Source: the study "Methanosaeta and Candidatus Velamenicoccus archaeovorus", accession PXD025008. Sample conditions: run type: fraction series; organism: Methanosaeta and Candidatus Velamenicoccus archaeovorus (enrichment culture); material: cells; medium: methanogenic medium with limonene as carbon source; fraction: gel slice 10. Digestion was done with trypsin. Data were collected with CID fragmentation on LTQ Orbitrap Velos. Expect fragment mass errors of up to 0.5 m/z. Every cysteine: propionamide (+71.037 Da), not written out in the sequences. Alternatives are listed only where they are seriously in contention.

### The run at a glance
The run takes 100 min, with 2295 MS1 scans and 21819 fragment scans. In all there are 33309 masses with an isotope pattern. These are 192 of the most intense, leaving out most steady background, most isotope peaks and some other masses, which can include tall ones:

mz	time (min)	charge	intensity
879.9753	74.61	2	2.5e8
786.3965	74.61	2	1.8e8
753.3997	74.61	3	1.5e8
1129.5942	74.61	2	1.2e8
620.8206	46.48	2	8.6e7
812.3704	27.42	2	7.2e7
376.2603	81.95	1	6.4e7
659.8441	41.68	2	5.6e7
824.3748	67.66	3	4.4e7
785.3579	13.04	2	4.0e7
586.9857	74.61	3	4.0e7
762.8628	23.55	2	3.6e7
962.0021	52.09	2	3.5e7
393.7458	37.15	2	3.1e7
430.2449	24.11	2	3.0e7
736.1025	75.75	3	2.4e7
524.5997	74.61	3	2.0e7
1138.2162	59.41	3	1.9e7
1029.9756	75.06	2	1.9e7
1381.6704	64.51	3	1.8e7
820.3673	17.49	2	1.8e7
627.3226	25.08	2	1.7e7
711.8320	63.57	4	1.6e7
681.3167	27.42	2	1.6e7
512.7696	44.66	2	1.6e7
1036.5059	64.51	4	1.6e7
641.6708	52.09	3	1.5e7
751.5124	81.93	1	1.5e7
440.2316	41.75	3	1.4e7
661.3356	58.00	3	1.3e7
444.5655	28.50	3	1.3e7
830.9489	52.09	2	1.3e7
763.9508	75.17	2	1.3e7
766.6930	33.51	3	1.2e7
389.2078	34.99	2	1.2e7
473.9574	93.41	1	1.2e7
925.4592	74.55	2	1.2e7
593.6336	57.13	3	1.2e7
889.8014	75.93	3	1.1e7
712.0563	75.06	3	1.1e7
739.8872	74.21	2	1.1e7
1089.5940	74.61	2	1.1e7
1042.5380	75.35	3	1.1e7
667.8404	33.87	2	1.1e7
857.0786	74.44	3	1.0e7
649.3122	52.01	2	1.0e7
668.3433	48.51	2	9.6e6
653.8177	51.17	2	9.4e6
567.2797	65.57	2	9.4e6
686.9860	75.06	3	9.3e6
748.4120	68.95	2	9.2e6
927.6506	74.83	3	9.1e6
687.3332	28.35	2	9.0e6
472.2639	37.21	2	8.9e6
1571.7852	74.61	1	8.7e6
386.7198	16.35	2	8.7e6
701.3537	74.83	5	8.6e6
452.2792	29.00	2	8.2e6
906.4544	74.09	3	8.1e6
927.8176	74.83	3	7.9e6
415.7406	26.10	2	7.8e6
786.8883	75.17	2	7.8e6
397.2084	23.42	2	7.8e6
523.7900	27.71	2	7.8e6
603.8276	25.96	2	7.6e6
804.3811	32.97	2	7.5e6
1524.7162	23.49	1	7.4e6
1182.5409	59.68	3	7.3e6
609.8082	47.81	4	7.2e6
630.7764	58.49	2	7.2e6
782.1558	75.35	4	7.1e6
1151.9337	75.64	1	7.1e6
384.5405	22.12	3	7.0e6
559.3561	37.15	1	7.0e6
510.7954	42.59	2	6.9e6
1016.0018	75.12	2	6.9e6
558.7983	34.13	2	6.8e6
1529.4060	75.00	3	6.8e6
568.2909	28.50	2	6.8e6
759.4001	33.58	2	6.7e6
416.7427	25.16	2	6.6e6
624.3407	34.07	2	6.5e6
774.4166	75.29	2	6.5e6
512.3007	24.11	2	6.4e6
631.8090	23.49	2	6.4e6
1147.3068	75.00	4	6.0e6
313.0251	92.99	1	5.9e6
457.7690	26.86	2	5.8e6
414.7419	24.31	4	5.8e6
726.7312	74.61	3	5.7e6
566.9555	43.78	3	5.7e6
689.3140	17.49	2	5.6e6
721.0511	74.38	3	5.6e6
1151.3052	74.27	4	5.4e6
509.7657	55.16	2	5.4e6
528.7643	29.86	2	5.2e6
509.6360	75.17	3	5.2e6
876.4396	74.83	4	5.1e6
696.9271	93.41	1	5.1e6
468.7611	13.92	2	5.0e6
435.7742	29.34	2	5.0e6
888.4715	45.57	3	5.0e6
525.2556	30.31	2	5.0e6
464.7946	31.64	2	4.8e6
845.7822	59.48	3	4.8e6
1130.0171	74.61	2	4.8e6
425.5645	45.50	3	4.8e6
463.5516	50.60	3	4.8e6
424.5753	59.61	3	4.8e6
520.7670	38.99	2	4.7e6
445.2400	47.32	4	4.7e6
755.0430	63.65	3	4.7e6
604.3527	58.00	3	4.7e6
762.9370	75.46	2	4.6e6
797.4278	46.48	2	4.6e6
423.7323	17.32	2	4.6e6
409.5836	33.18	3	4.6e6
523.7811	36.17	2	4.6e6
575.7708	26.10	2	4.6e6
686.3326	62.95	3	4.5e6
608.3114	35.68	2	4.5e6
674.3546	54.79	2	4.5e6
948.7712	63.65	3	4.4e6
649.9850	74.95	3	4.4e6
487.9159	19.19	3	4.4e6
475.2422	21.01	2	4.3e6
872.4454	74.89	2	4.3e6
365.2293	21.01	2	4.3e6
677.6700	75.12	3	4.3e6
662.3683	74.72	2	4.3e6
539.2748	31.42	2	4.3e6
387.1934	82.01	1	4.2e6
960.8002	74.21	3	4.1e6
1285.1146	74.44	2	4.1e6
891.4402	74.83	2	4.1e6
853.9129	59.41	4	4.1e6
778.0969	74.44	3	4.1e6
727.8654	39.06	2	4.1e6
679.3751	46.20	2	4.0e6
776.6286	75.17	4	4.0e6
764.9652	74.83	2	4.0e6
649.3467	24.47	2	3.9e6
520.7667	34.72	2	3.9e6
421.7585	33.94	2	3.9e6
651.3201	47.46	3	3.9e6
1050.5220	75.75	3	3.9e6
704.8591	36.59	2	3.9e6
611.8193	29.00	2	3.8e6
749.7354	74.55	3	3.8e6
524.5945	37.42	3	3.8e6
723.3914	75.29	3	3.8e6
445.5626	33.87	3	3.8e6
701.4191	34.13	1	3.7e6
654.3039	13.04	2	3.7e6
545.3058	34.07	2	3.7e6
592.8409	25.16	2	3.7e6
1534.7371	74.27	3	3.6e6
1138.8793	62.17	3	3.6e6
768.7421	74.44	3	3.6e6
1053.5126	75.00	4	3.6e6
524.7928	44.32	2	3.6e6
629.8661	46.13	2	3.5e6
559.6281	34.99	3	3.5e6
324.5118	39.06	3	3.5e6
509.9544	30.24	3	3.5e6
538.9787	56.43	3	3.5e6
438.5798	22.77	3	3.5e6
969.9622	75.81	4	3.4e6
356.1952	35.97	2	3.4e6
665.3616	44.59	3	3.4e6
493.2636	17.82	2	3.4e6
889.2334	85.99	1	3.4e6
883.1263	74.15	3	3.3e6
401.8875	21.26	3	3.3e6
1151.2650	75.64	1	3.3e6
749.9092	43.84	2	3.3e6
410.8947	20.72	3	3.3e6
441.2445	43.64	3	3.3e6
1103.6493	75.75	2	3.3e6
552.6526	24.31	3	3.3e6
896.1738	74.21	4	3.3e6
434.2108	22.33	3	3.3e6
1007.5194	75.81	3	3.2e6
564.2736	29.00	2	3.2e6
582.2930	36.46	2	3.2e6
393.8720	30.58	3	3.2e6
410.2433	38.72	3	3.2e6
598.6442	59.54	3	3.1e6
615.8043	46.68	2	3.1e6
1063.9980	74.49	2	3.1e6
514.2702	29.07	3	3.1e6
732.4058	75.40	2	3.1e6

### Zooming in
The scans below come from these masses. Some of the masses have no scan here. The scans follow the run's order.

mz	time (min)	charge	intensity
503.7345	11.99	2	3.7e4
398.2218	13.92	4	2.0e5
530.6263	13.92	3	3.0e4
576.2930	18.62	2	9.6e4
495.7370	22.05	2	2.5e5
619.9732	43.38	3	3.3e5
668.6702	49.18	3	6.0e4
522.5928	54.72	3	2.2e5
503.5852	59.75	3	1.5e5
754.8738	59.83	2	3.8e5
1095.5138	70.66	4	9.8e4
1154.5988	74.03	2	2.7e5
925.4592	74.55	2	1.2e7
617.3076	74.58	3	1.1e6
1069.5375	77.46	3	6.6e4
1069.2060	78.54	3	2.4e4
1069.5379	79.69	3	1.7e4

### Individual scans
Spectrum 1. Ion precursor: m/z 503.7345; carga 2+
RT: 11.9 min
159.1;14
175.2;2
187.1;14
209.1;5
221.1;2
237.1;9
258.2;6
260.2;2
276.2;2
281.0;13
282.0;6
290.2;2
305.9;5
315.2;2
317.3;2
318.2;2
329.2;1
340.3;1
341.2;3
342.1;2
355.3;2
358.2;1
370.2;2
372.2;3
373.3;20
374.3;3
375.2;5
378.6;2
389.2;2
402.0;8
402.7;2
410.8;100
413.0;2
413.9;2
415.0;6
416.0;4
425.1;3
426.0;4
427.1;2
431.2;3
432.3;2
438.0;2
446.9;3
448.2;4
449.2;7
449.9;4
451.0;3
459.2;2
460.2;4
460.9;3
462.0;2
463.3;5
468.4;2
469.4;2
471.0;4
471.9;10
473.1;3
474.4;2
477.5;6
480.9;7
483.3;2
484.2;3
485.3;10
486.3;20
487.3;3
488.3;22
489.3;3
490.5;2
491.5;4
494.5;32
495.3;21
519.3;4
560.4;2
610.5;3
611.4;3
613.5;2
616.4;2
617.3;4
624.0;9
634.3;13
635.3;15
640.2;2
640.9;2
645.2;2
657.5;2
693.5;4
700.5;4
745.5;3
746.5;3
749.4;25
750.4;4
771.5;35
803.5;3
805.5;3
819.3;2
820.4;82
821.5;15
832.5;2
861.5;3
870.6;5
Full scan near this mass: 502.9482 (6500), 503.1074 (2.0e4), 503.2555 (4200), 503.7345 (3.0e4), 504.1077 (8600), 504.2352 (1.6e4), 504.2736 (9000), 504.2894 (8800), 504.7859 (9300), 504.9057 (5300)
Matches:
1) SVANM(+15.99)DPTR 99%
Fragment matches: 175.2 -> y1; 373.3 -> y3; 488.3 -> y4; 635.3 -> y5; 749.4 -> y6; 820.4 -> y7; 410.8 -> y7++; 187.1 -> b2; 372.2 -> b4; 519.3 -> b5; 634.3 -> b6; 159.1 -> a2; 494.5 -> p-H2O++; 374.3 -> y3 isotope; 489.3 -> y4 isotope; 750.4 -> y6 isotope; 821.5 -> y7 isotope

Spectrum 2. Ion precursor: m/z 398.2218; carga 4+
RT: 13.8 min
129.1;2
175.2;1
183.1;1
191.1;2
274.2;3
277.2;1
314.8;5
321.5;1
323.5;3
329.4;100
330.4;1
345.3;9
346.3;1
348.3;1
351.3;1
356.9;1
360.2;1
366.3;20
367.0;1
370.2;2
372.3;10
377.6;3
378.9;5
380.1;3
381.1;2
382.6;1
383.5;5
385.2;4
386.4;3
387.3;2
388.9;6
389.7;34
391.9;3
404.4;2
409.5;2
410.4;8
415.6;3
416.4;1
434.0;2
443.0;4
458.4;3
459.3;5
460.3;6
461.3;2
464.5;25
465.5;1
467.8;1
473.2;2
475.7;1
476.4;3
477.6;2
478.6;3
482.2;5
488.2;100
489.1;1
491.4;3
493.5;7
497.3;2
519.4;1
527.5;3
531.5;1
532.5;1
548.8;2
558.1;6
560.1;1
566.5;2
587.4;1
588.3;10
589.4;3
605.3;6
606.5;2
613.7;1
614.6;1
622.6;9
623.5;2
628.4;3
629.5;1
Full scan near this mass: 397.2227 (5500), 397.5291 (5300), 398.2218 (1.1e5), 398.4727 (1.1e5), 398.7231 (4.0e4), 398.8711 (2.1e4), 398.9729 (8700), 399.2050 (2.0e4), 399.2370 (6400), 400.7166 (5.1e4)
Matches:
1) KAFEETKKPADAVR 99%
Fragment matches: 274.2 -> y2; 345.3 -> y3; 460.3 -> y4; 628.4 -> y6; 378.9 -> y7++; 493.5 -> y9++; 622.6 -> y11++; 464.5 -> y12+++; 488.2 -> y13+++; 476.4 -> b4; 605.3 -> b5; 366.3 -> y10-H2O+++; 588.3 -> b5-NH3; 329.4 -> y9+++ or b3-H2O; 461.3 -> y4 isotope; 589.4 -> b5-NH3 isotope; 606.5 -> b5 isotope; 629.5 -> y6 isotope

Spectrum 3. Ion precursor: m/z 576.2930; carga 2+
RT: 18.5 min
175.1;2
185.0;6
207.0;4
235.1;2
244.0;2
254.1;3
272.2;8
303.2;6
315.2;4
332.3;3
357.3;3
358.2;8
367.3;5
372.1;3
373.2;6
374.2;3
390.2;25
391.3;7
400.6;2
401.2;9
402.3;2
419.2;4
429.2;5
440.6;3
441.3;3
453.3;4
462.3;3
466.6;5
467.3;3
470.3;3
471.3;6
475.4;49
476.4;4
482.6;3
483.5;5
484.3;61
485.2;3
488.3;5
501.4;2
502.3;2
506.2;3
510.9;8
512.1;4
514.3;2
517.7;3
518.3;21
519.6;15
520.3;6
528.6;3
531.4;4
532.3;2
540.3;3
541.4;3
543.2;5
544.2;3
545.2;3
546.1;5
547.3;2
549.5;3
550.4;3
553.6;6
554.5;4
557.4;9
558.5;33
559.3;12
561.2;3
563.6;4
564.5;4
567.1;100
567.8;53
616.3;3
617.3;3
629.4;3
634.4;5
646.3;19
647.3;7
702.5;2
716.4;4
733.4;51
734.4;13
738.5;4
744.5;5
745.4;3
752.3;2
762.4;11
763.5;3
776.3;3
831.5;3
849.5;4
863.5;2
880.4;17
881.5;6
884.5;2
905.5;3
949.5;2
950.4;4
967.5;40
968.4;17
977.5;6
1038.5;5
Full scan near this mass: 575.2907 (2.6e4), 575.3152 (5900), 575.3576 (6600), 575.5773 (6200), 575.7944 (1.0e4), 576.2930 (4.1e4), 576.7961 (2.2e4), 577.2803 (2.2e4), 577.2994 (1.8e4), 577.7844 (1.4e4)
Matches:
1) IASFSQQSQR 99%
Fragment matches: 175.1 -> y1; 303.2 -> y2; 390.2 -> y3; 518.3 -> y4; 646.3 -> y5; 733.4 -> y6; 880.4 -> y7; 967.5 -> y8; 484.3 -> y8++; 1038.5 -> y9; 519.6 -> y9++; 185.0 -> b2; 272.2 -> b3; 419.2 -> b4; 506.2 -> b5; 634.4 -> b6; 762.4 -> b7; 849.5 -> b8; 977.5 -> b9; 373.2 -> y3-NH3; 950.4 -> y8-NH3; 475.4 -> y8-H2O++; 510.9 -> y9-H2O++; 254.1 -> b3-H2O; 401.2 -> b4-H2O; 488.3 -> b5-H2O; 616.3 -> b6-H2O; 744.5 -> b7-H2O; 831.5 -> b8-H2O; 567.1 -> p-H2O++; 402.3 -> b4-H2O isotope; 647.3 -> y5 isotope; 734.4 -> y6 isotope; 763.5 -> b7 isotope; 881.5 -> y7 isotope; 968.4 -> y8 isotope

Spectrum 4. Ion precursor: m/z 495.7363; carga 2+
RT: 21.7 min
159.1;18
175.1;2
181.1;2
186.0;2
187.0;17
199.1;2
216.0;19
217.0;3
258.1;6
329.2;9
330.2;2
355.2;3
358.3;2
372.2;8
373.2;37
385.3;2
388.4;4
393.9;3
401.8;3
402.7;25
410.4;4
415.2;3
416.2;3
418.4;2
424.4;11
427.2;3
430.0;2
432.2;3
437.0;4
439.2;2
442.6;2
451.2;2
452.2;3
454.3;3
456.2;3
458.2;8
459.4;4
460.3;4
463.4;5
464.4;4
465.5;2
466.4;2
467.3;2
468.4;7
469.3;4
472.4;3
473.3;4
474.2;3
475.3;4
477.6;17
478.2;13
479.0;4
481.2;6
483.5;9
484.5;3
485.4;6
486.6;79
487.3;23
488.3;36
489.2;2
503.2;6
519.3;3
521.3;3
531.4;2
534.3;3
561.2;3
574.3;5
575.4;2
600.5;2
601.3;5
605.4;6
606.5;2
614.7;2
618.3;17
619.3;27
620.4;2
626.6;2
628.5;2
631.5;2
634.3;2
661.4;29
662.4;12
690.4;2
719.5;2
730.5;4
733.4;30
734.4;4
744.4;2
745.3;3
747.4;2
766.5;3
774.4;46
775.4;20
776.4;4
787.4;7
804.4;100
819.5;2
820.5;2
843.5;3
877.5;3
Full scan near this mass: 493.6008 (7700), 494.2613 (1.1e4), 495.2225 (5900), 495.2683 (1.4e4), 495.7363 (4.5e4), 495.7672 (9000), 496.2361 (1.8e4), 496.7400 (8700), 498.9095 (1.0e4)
Relative to scan 1, the neutral mass is about 16.00 Da lighter. Recurring here: that scan's b2, b4, y1, y3 and y4. Shifted by that mass: that scan's b5 to 503.2, b6 to 618.3, y5 to 619.3, y6 to 733.4, y7 to 804.4.
Matches:
1) SVANMDPTR 99%
Fragment matches: 175.1 -> y1; 373.2 -> y3; 488.3 -> y4; 619.3 -> y5; 733.4 -> y6; 804.4 -> y7; 402.7 -> y7++; 187.0 -> b2; 372.2 -> b4; 503.2 -> b5; 618.3 -> b6; 159.1 -> a2; 486.6 -> p-H2O++; 489.2 -> y4 isotope; 620.4 -> y5 isotope; 734.4 -> y6 isotope

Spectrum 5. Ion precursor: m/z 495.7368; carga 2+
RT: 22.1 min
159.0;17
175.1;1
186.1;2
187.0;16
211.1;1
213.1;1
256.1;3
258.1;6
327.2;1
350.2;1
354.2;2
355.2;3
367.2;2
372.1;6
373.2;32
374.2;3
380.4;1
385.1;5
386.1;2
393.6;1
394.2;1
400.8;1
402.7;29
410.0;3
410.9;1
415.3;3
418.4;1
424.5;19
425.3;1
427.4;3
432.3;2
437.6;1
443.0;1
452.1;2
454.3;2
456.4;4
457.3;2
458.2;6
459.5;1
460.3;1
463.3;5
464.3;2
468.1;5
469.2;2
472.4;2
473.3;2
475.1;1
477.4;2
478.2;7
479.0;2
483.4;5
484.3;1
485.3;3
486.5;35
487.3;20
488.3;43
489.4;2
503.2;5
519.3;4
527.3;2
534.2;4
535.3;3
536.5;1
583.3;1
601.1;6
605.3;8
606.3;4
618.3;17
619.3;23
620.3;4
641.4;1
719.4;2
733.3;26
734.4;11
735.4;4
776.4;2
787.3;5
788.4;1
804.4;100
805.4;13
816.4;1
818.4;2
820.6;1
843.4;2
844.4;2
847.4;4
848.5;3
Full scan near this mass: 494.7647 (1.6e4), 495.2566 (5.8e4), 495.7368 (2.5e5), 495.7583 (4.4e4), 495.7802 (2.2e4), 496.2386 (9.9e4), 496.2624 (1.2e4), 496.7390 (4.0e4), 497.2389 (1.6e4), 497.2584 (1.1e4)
Same precursor as scan 4 and at about the same time. The peaks in common include scan 4's b5, b6, y3, y4, y5, y6, y7 and y7++.
Matches:
1) SVANMDPTR 99%
Fragment matches: 373.2 -> y3; 488.3 -> y4; 619.3 -> y5; 733.3 -> y6; 804.4 -> y7; 402.7 -> y7++; 187.0 -> b2; 372.1 -> b4; 503.2 -> b5; 618.3 -> b6; 787.3 -> y7-NH3; 485.3 -> b5-H2O; 159.0 -> a2; 486.5 -> p-H2O++; 374.2 -> y3 isotope; 489.4 -> y4 isotope; 620.3 -> y5 isotope; 734.4 -> y6 isotope; 788.4 -> y7-NH3 isotope; 805.4 -> y7 isotope

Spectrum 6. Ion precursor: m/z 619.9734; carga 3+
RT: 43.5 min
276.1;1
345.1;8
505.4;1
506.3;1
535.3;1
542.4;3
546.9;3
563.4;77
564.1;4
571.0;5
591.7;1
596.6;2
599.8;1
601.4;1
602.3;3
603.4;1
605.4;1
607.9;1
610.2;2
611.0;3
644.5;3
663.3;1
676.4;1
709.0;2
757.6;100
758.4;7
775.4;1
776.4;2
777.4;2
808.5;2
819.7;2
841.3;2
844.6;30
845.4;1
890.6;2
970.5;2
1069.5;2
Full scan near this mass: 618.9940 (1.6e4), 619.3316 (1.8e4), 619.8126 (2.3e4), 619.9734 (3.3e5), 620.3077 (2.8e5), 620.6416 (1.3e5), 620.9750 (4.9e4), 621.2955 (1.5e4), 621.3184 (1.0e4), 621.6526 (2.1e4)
Matches:
1) AVCPEFGPPGRPDFAAR 90%
Fragment matches: 542.4 -> y10++; 571.0 -> y11++; 644.5 -> y12++; 757.6 -> y14++; 844.6 -> y15++; 563.4 -> y15+++; 345.1 -> b3

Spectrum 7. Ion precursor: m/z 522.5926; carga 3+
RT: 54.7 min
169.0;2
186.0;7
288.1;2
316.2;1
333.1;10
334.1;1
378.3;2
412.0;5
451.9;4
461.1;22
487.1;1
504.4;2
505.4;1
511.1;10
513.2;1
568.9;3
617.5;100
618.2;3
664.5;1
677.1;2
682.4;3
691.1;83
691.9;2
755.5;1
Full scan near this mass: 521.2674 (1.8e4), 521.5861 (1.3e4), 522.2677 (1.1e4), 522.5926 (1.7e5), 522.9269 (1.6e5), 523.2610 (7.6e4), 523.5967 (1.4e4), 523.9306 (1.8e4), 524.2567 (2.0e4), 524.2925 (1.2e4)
Matches:
1) GQFPYAFPHFGAAR 90%
Fragment matches: 755.5 -> y7; 451.9 -> y8++; 568.9 -> y10++; 617.5 -> y11++; 691.1 -> y12++; 461.1 -> y12+++; 186.0 -> b2; 333.1 -> b3; 169.0 -> b2-NH3

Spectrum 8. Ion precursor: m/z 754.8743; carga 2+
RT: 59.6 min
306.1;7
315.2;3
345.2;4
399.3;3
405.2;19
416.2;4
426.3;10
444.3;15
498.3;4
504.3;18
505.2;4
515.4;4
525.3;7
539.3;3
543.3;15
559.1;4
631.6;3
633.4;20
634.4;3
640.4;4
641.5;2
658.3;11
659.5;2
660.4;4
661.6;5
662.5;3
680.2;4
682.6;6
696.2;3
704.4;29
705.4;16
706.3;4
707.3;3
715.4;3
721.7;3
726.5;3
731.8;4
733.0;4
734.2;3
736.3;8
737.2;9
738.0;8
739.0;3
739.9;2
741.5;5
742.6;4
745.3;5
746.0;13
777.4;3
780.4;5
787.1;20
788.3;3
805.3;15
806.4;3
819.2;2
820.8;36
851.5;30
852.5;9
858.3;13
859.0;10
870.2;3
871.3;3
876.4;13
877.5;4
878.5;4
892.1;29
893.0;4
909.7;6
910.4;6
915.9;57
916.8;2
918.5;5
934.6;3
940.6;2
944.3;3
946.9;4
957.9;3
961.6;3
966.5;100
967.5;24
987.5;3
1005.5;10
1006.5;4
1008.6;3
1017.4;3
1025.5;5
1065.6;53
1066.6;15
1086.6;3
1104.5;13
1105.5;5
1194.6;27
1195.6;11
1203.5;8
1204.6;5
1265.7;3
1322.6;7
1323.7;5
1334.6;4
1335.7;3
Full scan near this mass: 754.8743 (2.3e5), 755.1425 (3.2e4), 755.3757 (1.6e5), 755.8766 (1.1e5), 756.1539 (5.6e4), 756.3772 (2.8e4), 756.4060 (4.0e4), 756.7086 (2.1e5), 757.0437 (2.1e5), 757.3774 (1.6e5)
Matches:
1) VSGAEVDFAEVVMR 99%
Fragment matches: 306.1 -> y2; 405.2 -> y3; 504.3 -> y4; 633.4 -> y5; 704.4 -> y6; 851.5 -> y7; 966.5 -> y8; 1065.6 -> y9; 1194.6 -> y10; 1265.7 -> y11; 1322.6 -> y12; 315.2 -> b4; 444.3 -> b5; 543.3 -> b6; 658.3 -> b7; 805.3 -> b8; 876.4 -> b9; 1005.5 -> b10; 1104.5 -> b11; 1203.5 -> b12; 1334.6 -> b13; 525.3 -> b6-H2O; 640.4 -> b7-H2O; 858.3 -> b9-H2O; 987.5 -> b10-H2O; 416.2 -> a5; 515.4 -> a6; 777.4 -> a8; 426.3 -> b5-H2O or y7++; 746.0 -> p-H2O++; 505.2 -> y4 isotope; 634.4 -> y5 isotope; 659.5 -> b7 isotope; 705.4 -> y6 isotope; 806.4 -> b8 isotope; 852.5 -> y7 isotope; 877.5 -> b9 isotope; 967.5 -> y8 isotope; 1006.5 -> b10 isotope; 1066.6 -> y9 isotope; 1105.5 -> b11 isotope; 1195.6 -> y10 isotope; 1204.6 -> b12 isotope; 1323.7 -> y12 isotope; 1335.7 -> b13 isotope

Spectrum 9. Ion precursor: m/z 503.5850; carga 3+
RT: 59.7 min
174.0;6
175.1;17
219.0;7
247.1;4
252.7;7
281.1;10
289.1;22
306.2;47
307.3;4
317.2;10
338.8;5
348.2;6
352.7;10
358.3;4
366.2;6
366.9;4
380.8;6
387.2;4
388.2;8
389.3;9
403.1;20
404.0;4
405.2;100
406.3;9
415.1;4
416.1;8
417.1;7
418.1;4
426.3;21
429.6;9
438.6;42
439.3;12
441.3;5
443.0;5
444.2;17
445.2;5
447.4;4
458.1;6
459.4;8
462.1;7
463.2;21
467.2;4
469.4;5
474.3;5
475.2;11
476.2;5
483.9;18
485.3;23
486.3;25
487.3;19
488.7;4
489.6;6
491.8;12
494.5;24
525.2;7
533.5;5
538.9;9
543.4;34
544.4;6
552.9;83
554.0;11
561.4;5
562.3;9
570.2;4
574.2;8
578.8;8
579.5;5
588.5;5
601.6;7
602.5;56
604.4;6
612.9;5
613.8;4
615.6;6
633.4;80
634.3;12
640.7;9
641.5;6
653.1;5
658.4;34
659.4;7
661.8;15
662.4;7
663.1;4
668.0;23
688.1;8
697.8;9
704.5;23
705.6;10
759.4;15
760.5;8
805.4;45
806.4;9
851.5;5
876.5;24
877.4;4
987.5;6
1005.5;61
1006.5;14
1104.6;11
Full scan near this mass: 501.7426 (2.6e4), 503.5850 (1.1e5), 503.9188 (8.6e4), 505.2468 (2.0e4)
The same neutral mass as scan 8, in a different charge state and at about the same time. Recurring here: that scan's b9, b10, b11, y2, y3, y5, y6 and y7.
Matches:
1) VSGAEVDFAEVVMR 99%
Fragment matches: 175.1 -> y1; 306.2 -> y2; 405.2 -> y3; 633.4 -> y5; 317.2 -> y5++; 704.5 -> y6; 352.7 -> y6++; 851.5 -> y7; 483.9 -> y8++; 661.8 -> y12++; 444.2 -> b5; 543.4 -> b6; 658.4 -> b7; 805.4 -> b8; 403.1 -> b8++; 876.5 -> b9; 438.6 -> b9++; 1005.5 -> b10; 1104.6 -> b11; 552.9 -> b11++; 602.5 -> b12++; 668.0 -> b13++; 388.2 -> y3-NH3; 486.3 -> y4-H2O; 494.5 -> b10-H2O++; 426.3 -> y7++ or b5-H2O; 406.3 -> y3 isotope; 445.2 -> b5 isotope; 544.4 -> b6 isotope; 634.3 -> y5 isotope; 659.4 -> b7 isotope; 806.4 -> b8 isotope; 877.4 -> b9 isotope; 1006.5 -> b10 isotope

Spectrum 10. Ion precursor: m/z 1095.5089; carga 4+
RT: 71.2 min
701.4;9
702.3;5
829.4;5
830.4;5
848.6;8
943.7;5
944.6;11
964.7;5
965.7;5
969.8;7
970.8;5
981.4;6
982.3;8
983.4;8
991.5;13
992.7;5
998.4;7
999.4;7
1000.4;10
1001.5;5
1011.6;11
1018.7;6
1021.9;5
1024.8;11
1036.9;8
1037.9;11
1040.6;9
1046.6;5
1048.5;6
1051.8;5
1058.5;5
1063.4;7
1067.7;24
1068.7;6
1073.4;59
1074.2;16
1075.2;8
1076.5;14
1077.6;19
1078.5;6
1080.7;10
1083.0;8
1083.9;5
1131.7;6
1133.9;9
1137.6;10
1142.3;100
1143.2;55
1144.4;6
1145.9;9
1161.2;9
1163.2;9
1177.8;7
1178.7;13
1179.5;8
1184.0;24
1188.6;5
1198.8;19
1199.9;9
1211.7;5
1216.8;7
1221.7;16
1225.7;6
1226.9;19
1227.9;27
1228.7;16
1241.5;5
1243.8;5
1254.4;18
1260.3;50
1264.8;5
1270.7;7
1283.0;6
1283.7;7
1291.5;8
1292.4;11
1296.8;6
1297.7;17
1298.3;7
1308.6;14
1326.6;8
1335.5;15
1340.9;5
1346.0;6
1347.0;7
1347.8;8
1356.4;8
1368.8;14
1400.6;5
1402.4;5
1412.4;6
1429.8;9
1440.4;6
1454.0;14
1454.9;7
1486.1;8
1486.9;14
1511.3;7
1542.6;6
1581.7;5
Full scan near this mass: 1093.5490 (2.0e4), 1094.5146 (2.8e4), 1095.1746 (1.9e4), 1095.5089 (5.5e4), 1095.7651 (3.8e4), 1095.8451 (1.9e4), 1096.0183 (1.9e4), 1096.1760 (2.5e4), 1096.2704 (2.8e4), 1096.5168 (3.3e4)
Matches: no confident match

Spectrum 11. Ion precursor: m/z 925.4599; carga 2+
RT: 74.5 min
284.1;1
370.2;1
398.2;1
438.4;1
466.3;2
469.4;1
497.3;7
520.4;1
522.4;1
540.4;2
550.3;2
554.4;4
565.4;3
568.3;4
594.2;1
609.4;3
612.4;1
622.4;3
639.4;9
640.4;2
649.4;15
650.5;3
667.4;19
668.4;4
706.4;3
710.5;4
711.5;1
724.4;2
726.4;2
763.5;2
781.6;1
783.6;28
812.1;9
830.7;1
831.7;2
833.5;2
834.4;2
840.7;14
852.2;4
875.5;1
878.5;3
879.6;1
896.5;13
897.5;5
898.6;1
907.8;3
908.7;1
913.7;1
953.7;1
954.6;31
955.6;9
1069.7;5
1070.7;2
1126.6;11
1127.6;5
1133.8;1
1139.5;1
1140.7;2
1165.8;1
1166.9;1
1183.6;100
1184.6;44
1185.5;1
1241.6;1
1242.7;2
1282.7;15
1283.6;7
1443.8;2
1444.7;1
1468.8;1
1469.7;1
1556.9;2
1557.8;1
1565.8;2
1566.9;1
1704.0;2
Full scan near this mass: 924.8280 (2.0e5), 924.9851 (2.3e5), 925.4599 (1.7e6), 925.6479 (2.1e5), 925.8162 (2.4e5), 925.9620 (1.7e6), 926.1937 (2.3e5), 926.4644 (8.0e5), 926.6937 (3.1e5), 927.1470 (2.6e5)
Matches:
1) GIGGPWVGGDPFTSDIFK 99%
Fragment matches: 609.4 -> y5; 710.5 -> y6; 954.6 -> y8; 1069.7 -> y9; 1126.6 -> y10; 1183.6 -> y11; 1282.7 -> y12; 1565.8 -> y14; 783.6 -> y14++; 812.1 -> y15++; 840.7 -> y16++; 568.3 -> b6; 667.4 -> b7; 896.5 -> b10; 1140.7 -> b12; 1241.6 -> b13; 1443.8 -> b15; 649.4 -> b7-H2O; 706.4 -> b8-H2O; 878.5 -> b10-H2O; 540.4 -> a6; 639.4 -> a7; 650.5 -> b7-H2O isotope; 668.4 -> b7 isotope; 711.5 -> y6 isotope; 879.6 -> b10-H2O isotope; 897.5 -> b10 isotope; 955.6 -> y8 isotope; 1070.7 -> y9 isotope; 1127.6 -> y10 isotope; 1184.6 -> y11 isotope; 1283.6 -> y12 isotope; 1444.7 -> b15 isotope; 1566.9 -> y14 isotope

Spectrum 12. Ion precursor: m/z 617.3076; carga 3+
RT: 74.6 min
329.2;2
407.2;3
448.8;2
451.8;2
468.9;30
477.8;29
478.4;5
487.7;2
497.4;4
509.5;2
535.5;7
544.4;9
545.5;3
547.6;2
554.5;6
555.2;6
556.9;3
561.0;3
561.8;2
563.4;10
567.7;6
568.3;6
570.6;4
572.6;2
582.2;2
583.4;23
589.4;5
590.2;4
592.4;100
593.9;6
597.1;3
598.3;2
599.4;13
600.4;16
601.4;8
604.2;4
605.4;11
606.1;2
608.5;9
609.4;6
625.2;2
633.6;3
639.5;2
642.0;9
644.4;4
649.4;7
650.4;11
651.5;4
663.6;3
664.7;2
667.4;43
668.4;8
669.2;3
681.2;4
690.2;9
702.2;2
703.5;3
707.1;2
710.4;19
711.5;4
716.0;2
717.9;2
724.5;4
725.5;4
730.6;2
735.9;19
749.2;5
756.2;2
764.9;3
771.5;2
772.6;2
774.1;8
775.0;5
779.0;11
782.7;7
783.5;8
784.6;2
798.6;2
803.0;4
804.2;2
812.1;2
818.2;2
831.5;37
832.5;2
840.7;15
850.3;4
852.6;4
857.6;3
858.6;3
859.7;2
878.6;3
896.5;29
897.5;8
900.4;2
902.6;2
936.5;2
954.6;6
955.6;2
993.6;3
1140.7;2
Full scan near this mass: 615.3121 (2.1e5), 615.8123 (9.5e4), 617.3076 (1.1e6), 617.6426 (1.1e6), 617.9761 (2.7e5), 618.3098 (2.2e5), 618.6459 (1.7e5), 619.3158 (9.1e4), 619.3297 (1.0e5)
Same neutral mass as scan 11, in a different charge state and at about the same time. The peaks in common include scan 11's b6, b7, b10, y6, y8 and y16++.
Matches:
1) GIGGPWVGGDPFTSDIFK 99%
Fragment matches: 407.2 -> y3; 710.4 -> y6; 954.6 -> y8; 477.8 -> y8++; 592.4 -> y11++; 642.0 -> y12++; 840.7 -> y16++; 568.3 -> b6; 667.4 -> b7; 724.5 -> b8; 896.5 -> b10; 993.6 -> b11; 779.0 -> b16++; 583.4 -> y11-H2O++; 831.5 -> y16-H2O++; 668.4 -> b7 isotope; 711.5 -> y6 isotope; 897.5 -> b10 isotope; 955.6 -> y8 isotope

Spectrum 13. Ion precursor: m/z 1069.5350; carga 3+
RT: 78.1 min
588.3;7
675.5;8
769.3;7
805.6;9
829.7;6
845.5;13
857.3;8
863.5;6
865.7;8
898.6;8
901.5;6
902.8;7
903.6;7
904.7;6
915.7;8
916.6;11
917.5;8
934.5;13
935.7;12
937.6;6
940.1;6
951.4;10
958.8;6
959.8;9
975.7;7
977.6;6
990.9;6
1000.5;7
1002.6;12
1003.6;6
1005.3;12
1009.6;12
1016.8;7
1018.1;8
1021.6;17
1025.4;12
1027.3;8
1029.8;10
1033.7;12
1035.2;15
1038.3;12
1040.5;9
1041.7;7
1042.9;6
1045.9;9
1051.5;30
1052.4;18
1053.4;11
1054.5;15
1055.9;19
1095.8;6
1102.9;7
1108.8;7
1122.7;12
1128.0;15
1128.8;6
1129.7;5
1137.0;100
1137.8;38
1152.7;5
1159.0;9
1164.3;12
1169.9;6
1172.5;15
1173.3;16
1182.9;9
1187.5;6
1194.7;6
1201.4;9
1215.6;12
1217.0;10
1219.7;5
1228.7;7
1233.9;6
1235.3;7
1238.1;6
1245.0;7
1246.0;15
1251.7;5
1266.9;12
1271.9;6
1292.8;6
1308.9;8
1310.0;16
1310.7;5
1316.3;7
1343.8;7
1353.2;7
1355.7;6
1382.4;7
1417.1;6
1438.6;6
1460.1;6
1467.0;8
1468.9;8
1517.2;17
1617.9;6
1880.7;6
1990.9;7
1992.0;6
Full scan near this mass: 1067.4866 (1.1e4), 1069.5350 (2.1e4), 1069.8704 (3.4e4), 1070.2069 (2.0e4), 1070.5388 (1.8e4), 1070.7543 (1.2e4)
Matches:
1) DEAFLSSLAPNYGGN(+0.98)LDIIGGVVVESGDGALR 50%
2) DEAFLSSLAPN(+0.98)YGGNLDIIGGVVVESGDGALR 35%
3) something else 15%
Fragment matches under the best match: 588.3 -> y6; 675.5 -> y7; 903.6 -> y9; 1002.6 -> y10; 1215.6 -> y13; 1137.0 -> y23++; 1172.5 -> y24++; 1316.3 -> y27++; 863.5 -> b8; 934.5 -> b9; 940.1 -> b18++; 1025.4 -> b20++; 1152.7 -> b23++; 1266.9 -> b25++; 1310.0 -> b26++; 1517.2 -> b31++; 845.5 -> b8-H2O; 1003.6 -> y10 isotope

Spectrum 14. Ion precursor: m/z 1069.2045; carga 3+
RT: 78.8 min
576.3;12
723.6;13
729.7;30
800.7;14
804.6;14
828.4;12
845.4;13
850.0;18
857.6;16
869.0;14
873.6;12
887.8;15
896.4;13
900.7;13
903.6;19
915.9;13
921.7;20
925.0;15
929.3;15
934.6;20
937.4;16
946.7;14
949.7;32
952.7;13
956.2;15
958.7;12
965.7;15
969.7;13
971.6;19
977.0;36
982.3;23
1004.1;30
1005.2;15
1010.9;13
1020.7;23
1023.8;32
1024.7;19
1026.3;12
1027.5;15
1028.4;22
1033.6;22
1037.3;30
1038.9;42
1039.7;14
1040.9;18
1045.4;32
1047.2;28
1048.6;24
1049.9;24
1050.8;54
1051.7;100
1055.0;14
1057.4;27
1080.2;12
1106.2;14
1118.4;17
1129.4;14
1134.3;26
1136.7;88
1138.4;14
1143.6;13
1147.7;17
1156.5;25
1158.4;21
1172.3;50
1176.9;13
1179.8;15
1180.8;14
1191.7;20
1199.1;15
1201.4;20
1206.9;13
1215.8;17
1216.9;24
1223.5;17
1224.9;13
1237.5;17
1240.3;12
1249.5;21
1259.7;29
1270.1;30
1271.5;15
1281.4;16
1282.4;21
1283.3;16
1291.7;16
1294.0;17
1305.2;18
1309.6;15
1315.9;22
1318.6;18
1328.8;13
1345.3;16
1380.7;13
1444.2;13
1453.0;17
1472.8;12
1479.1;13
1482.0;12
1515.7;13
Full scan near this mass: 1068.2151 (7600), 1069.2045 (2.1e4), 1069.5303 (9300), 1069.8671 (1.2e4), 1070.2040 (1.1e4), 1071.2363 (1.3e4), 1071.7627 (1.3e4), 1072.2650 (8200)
Matches:
1) DEAFLSSLAPNYGGNLDIIGGVVVESGDGALR 90%
Fragment matches: 903.6 -> y9; 1158.4 -> y12; 1215.8 -> y13; 1328.8 -> y14; 949.7 -> y20++; 1136.7 -> y23++; 1172.3 -> y24++; 1315.9 -> y27++; 576.3 -> b5; 934.6 -> b9; 1309.6 -> b26++; 845.4 -> b8-H2O

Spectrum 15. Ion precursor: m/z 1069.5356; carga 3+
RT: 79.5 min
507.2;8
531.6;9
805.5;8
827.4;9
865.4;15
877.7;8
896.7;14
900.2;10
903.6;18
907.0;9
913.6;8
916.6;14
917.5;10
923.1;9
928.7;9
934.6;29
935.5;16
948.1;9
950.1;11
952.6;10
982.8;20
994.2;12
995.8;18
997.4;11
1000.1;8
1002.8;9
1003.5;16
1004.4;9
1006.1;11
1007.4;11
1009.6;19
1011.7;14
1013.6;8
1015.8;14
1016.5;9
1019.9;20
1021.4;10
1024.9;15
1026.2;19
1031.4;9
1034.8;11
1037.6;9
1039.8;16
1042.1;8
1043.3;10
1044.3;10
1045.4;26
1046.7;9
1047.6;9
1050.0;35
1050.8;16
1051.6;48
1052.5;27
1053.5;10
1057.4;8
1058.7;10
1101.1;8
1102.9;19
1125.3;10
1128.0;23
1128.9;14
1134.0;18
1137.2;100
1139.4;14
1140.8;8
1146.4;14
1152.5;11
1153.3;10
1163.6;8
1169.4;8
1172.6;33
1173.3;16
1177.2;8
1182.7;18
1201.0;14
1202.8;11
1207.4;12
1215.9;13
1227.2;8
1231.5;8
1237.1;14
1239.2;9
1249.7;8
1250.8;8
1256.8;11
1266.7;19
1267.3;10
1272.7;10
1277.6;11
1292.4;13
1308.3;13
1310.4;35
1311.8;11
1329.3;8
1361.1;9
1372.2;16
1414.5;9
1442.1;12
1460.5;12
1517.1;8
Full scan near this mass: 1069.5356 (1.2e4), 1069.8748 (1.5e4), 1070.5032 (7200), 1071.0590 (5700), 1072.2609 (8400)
Relative to scan 14, the neutral mass is about 0.99 Da heavier. Recurring here: that scan's b9, y9, y20++, y23++ and y24++.
Matches:
1) DEAFLSSLAPNYGGN(+0.98)LDIIGGVVVESGDGALR 55%
2) DEAFLSSLAPN(+0.98)YGGNLDIIGGVVVESGDGALR 30%
3) something else 15%
Fragment matches under the best match: 903.6 -> y9; 950.1 -> y20++; 1137.2 -> y23++; 1172.6 -> y24++; 1272.7 -> y26++; 934.6 -> b9; 1024.9 -> b20++; 1152.5 -> b23++; 1266.7 -> b25++; 1310.4 -> b26++; 1460.5 -> b30++; 1517.1 -> b31++; 1013.6 -> b10-H2O; 1031.4 -> b10 or y21++; 935.5 -> b9 isotope

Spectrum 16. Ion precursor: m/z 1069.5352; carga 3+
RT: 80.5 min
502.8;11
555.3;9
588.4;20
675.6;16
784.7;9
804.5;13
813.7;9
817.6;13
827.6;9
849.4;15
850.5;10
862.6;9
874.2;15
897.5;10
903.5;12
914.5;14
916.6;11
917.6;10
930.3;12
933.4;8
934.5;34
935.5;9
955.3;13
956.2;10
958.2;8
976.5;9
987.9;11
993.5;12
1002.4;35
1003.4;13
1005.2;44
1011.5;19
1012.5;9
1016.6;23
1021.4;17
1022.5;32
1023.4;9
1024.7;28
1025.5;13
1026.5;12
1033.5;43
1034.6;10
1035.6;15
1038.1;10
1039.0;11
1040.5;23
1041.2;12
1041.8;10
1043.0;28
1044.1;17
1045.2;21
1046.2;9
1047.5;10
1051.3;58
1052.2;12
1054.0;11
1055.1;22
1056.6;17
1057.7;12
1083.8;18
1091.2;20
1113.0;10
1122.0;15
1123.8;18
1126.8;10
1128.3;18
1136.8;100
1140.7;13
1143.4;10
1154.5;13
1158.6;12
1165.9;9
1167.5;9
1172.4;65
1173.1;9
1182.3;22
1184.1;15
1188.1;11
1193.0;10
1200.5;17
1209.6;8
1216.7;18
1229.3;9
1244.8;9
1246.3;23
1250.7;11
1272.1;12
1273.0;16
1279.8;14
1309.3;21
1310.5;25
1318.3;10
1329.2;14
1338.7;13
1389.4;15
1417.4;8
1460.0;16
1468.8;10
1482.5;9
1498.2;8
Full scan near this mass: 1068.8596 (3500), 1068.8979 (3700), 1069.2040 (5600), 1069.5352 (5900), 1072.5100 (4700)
Matches:
1) DEAFLSSLAPN(+0.98)YGGNLDIIGGVVVESGDGALR 35%
2) DEAFLSSLAPNYGGN(+0.98)LDIIGGVVVESGDGALR 35%
3) DEAFLSSLAPNYGGNLDIIGGVVVESGDGALR selected as M+1 10%
4) something else 20%
Fragment matches under the best match: 588.4 -> y6; 804.5 -> y8; 903.5 -> y9; 1002.4 -> y10; 1158.6 -> y12; 1136.8 -> y23++; 1172.4 -> y24++; 1229.3 -> y25++; 1273.0 -> y26++; 934.5 -> b9; 1338.7 -> b27++ or a13; 935.5 -> b9 isotope; 1003.4 -> y10 isotope

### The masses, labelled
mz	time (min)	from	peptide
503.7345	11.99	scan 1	SVANM(+15.99)DPTR
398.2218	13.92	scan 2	KAFEETKKPADAVR
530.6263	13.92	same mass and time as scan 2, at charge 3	KAFEETKKPADAVR
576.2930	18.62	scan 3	IASFSQQSQR
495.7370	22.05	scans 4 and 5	SVANMDPTR
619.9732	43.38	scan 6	AVCPEFGPPGRPDFAAR
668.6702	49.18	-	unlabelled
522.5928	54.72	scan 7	GQFPYAFPHFGAAR
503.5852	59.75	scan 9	VSGAEVDFAEVVMR
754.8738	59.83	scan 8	VSGAEVDFAEVVMR
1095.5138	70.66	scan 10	unlabelled
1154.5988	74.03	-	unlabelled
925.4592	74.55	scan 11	GIGGPWVGGDPFTSDIFK
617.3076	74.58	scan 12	GIGGPWVGGDPFTSDIFK
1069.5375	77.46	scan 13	DEAFLSSLAPNYGGN(+0.98)LDIIGGVVVESGDGALR (site uncertain)
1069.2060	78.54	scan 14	DEAFLSSLAPNYGGNLDIIGGVVVESGDGALR
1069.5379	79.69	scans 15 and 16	DEAFLSSLAPNYGGN(+0.98)LDIIGGVVVESGDGALR (site uncertain)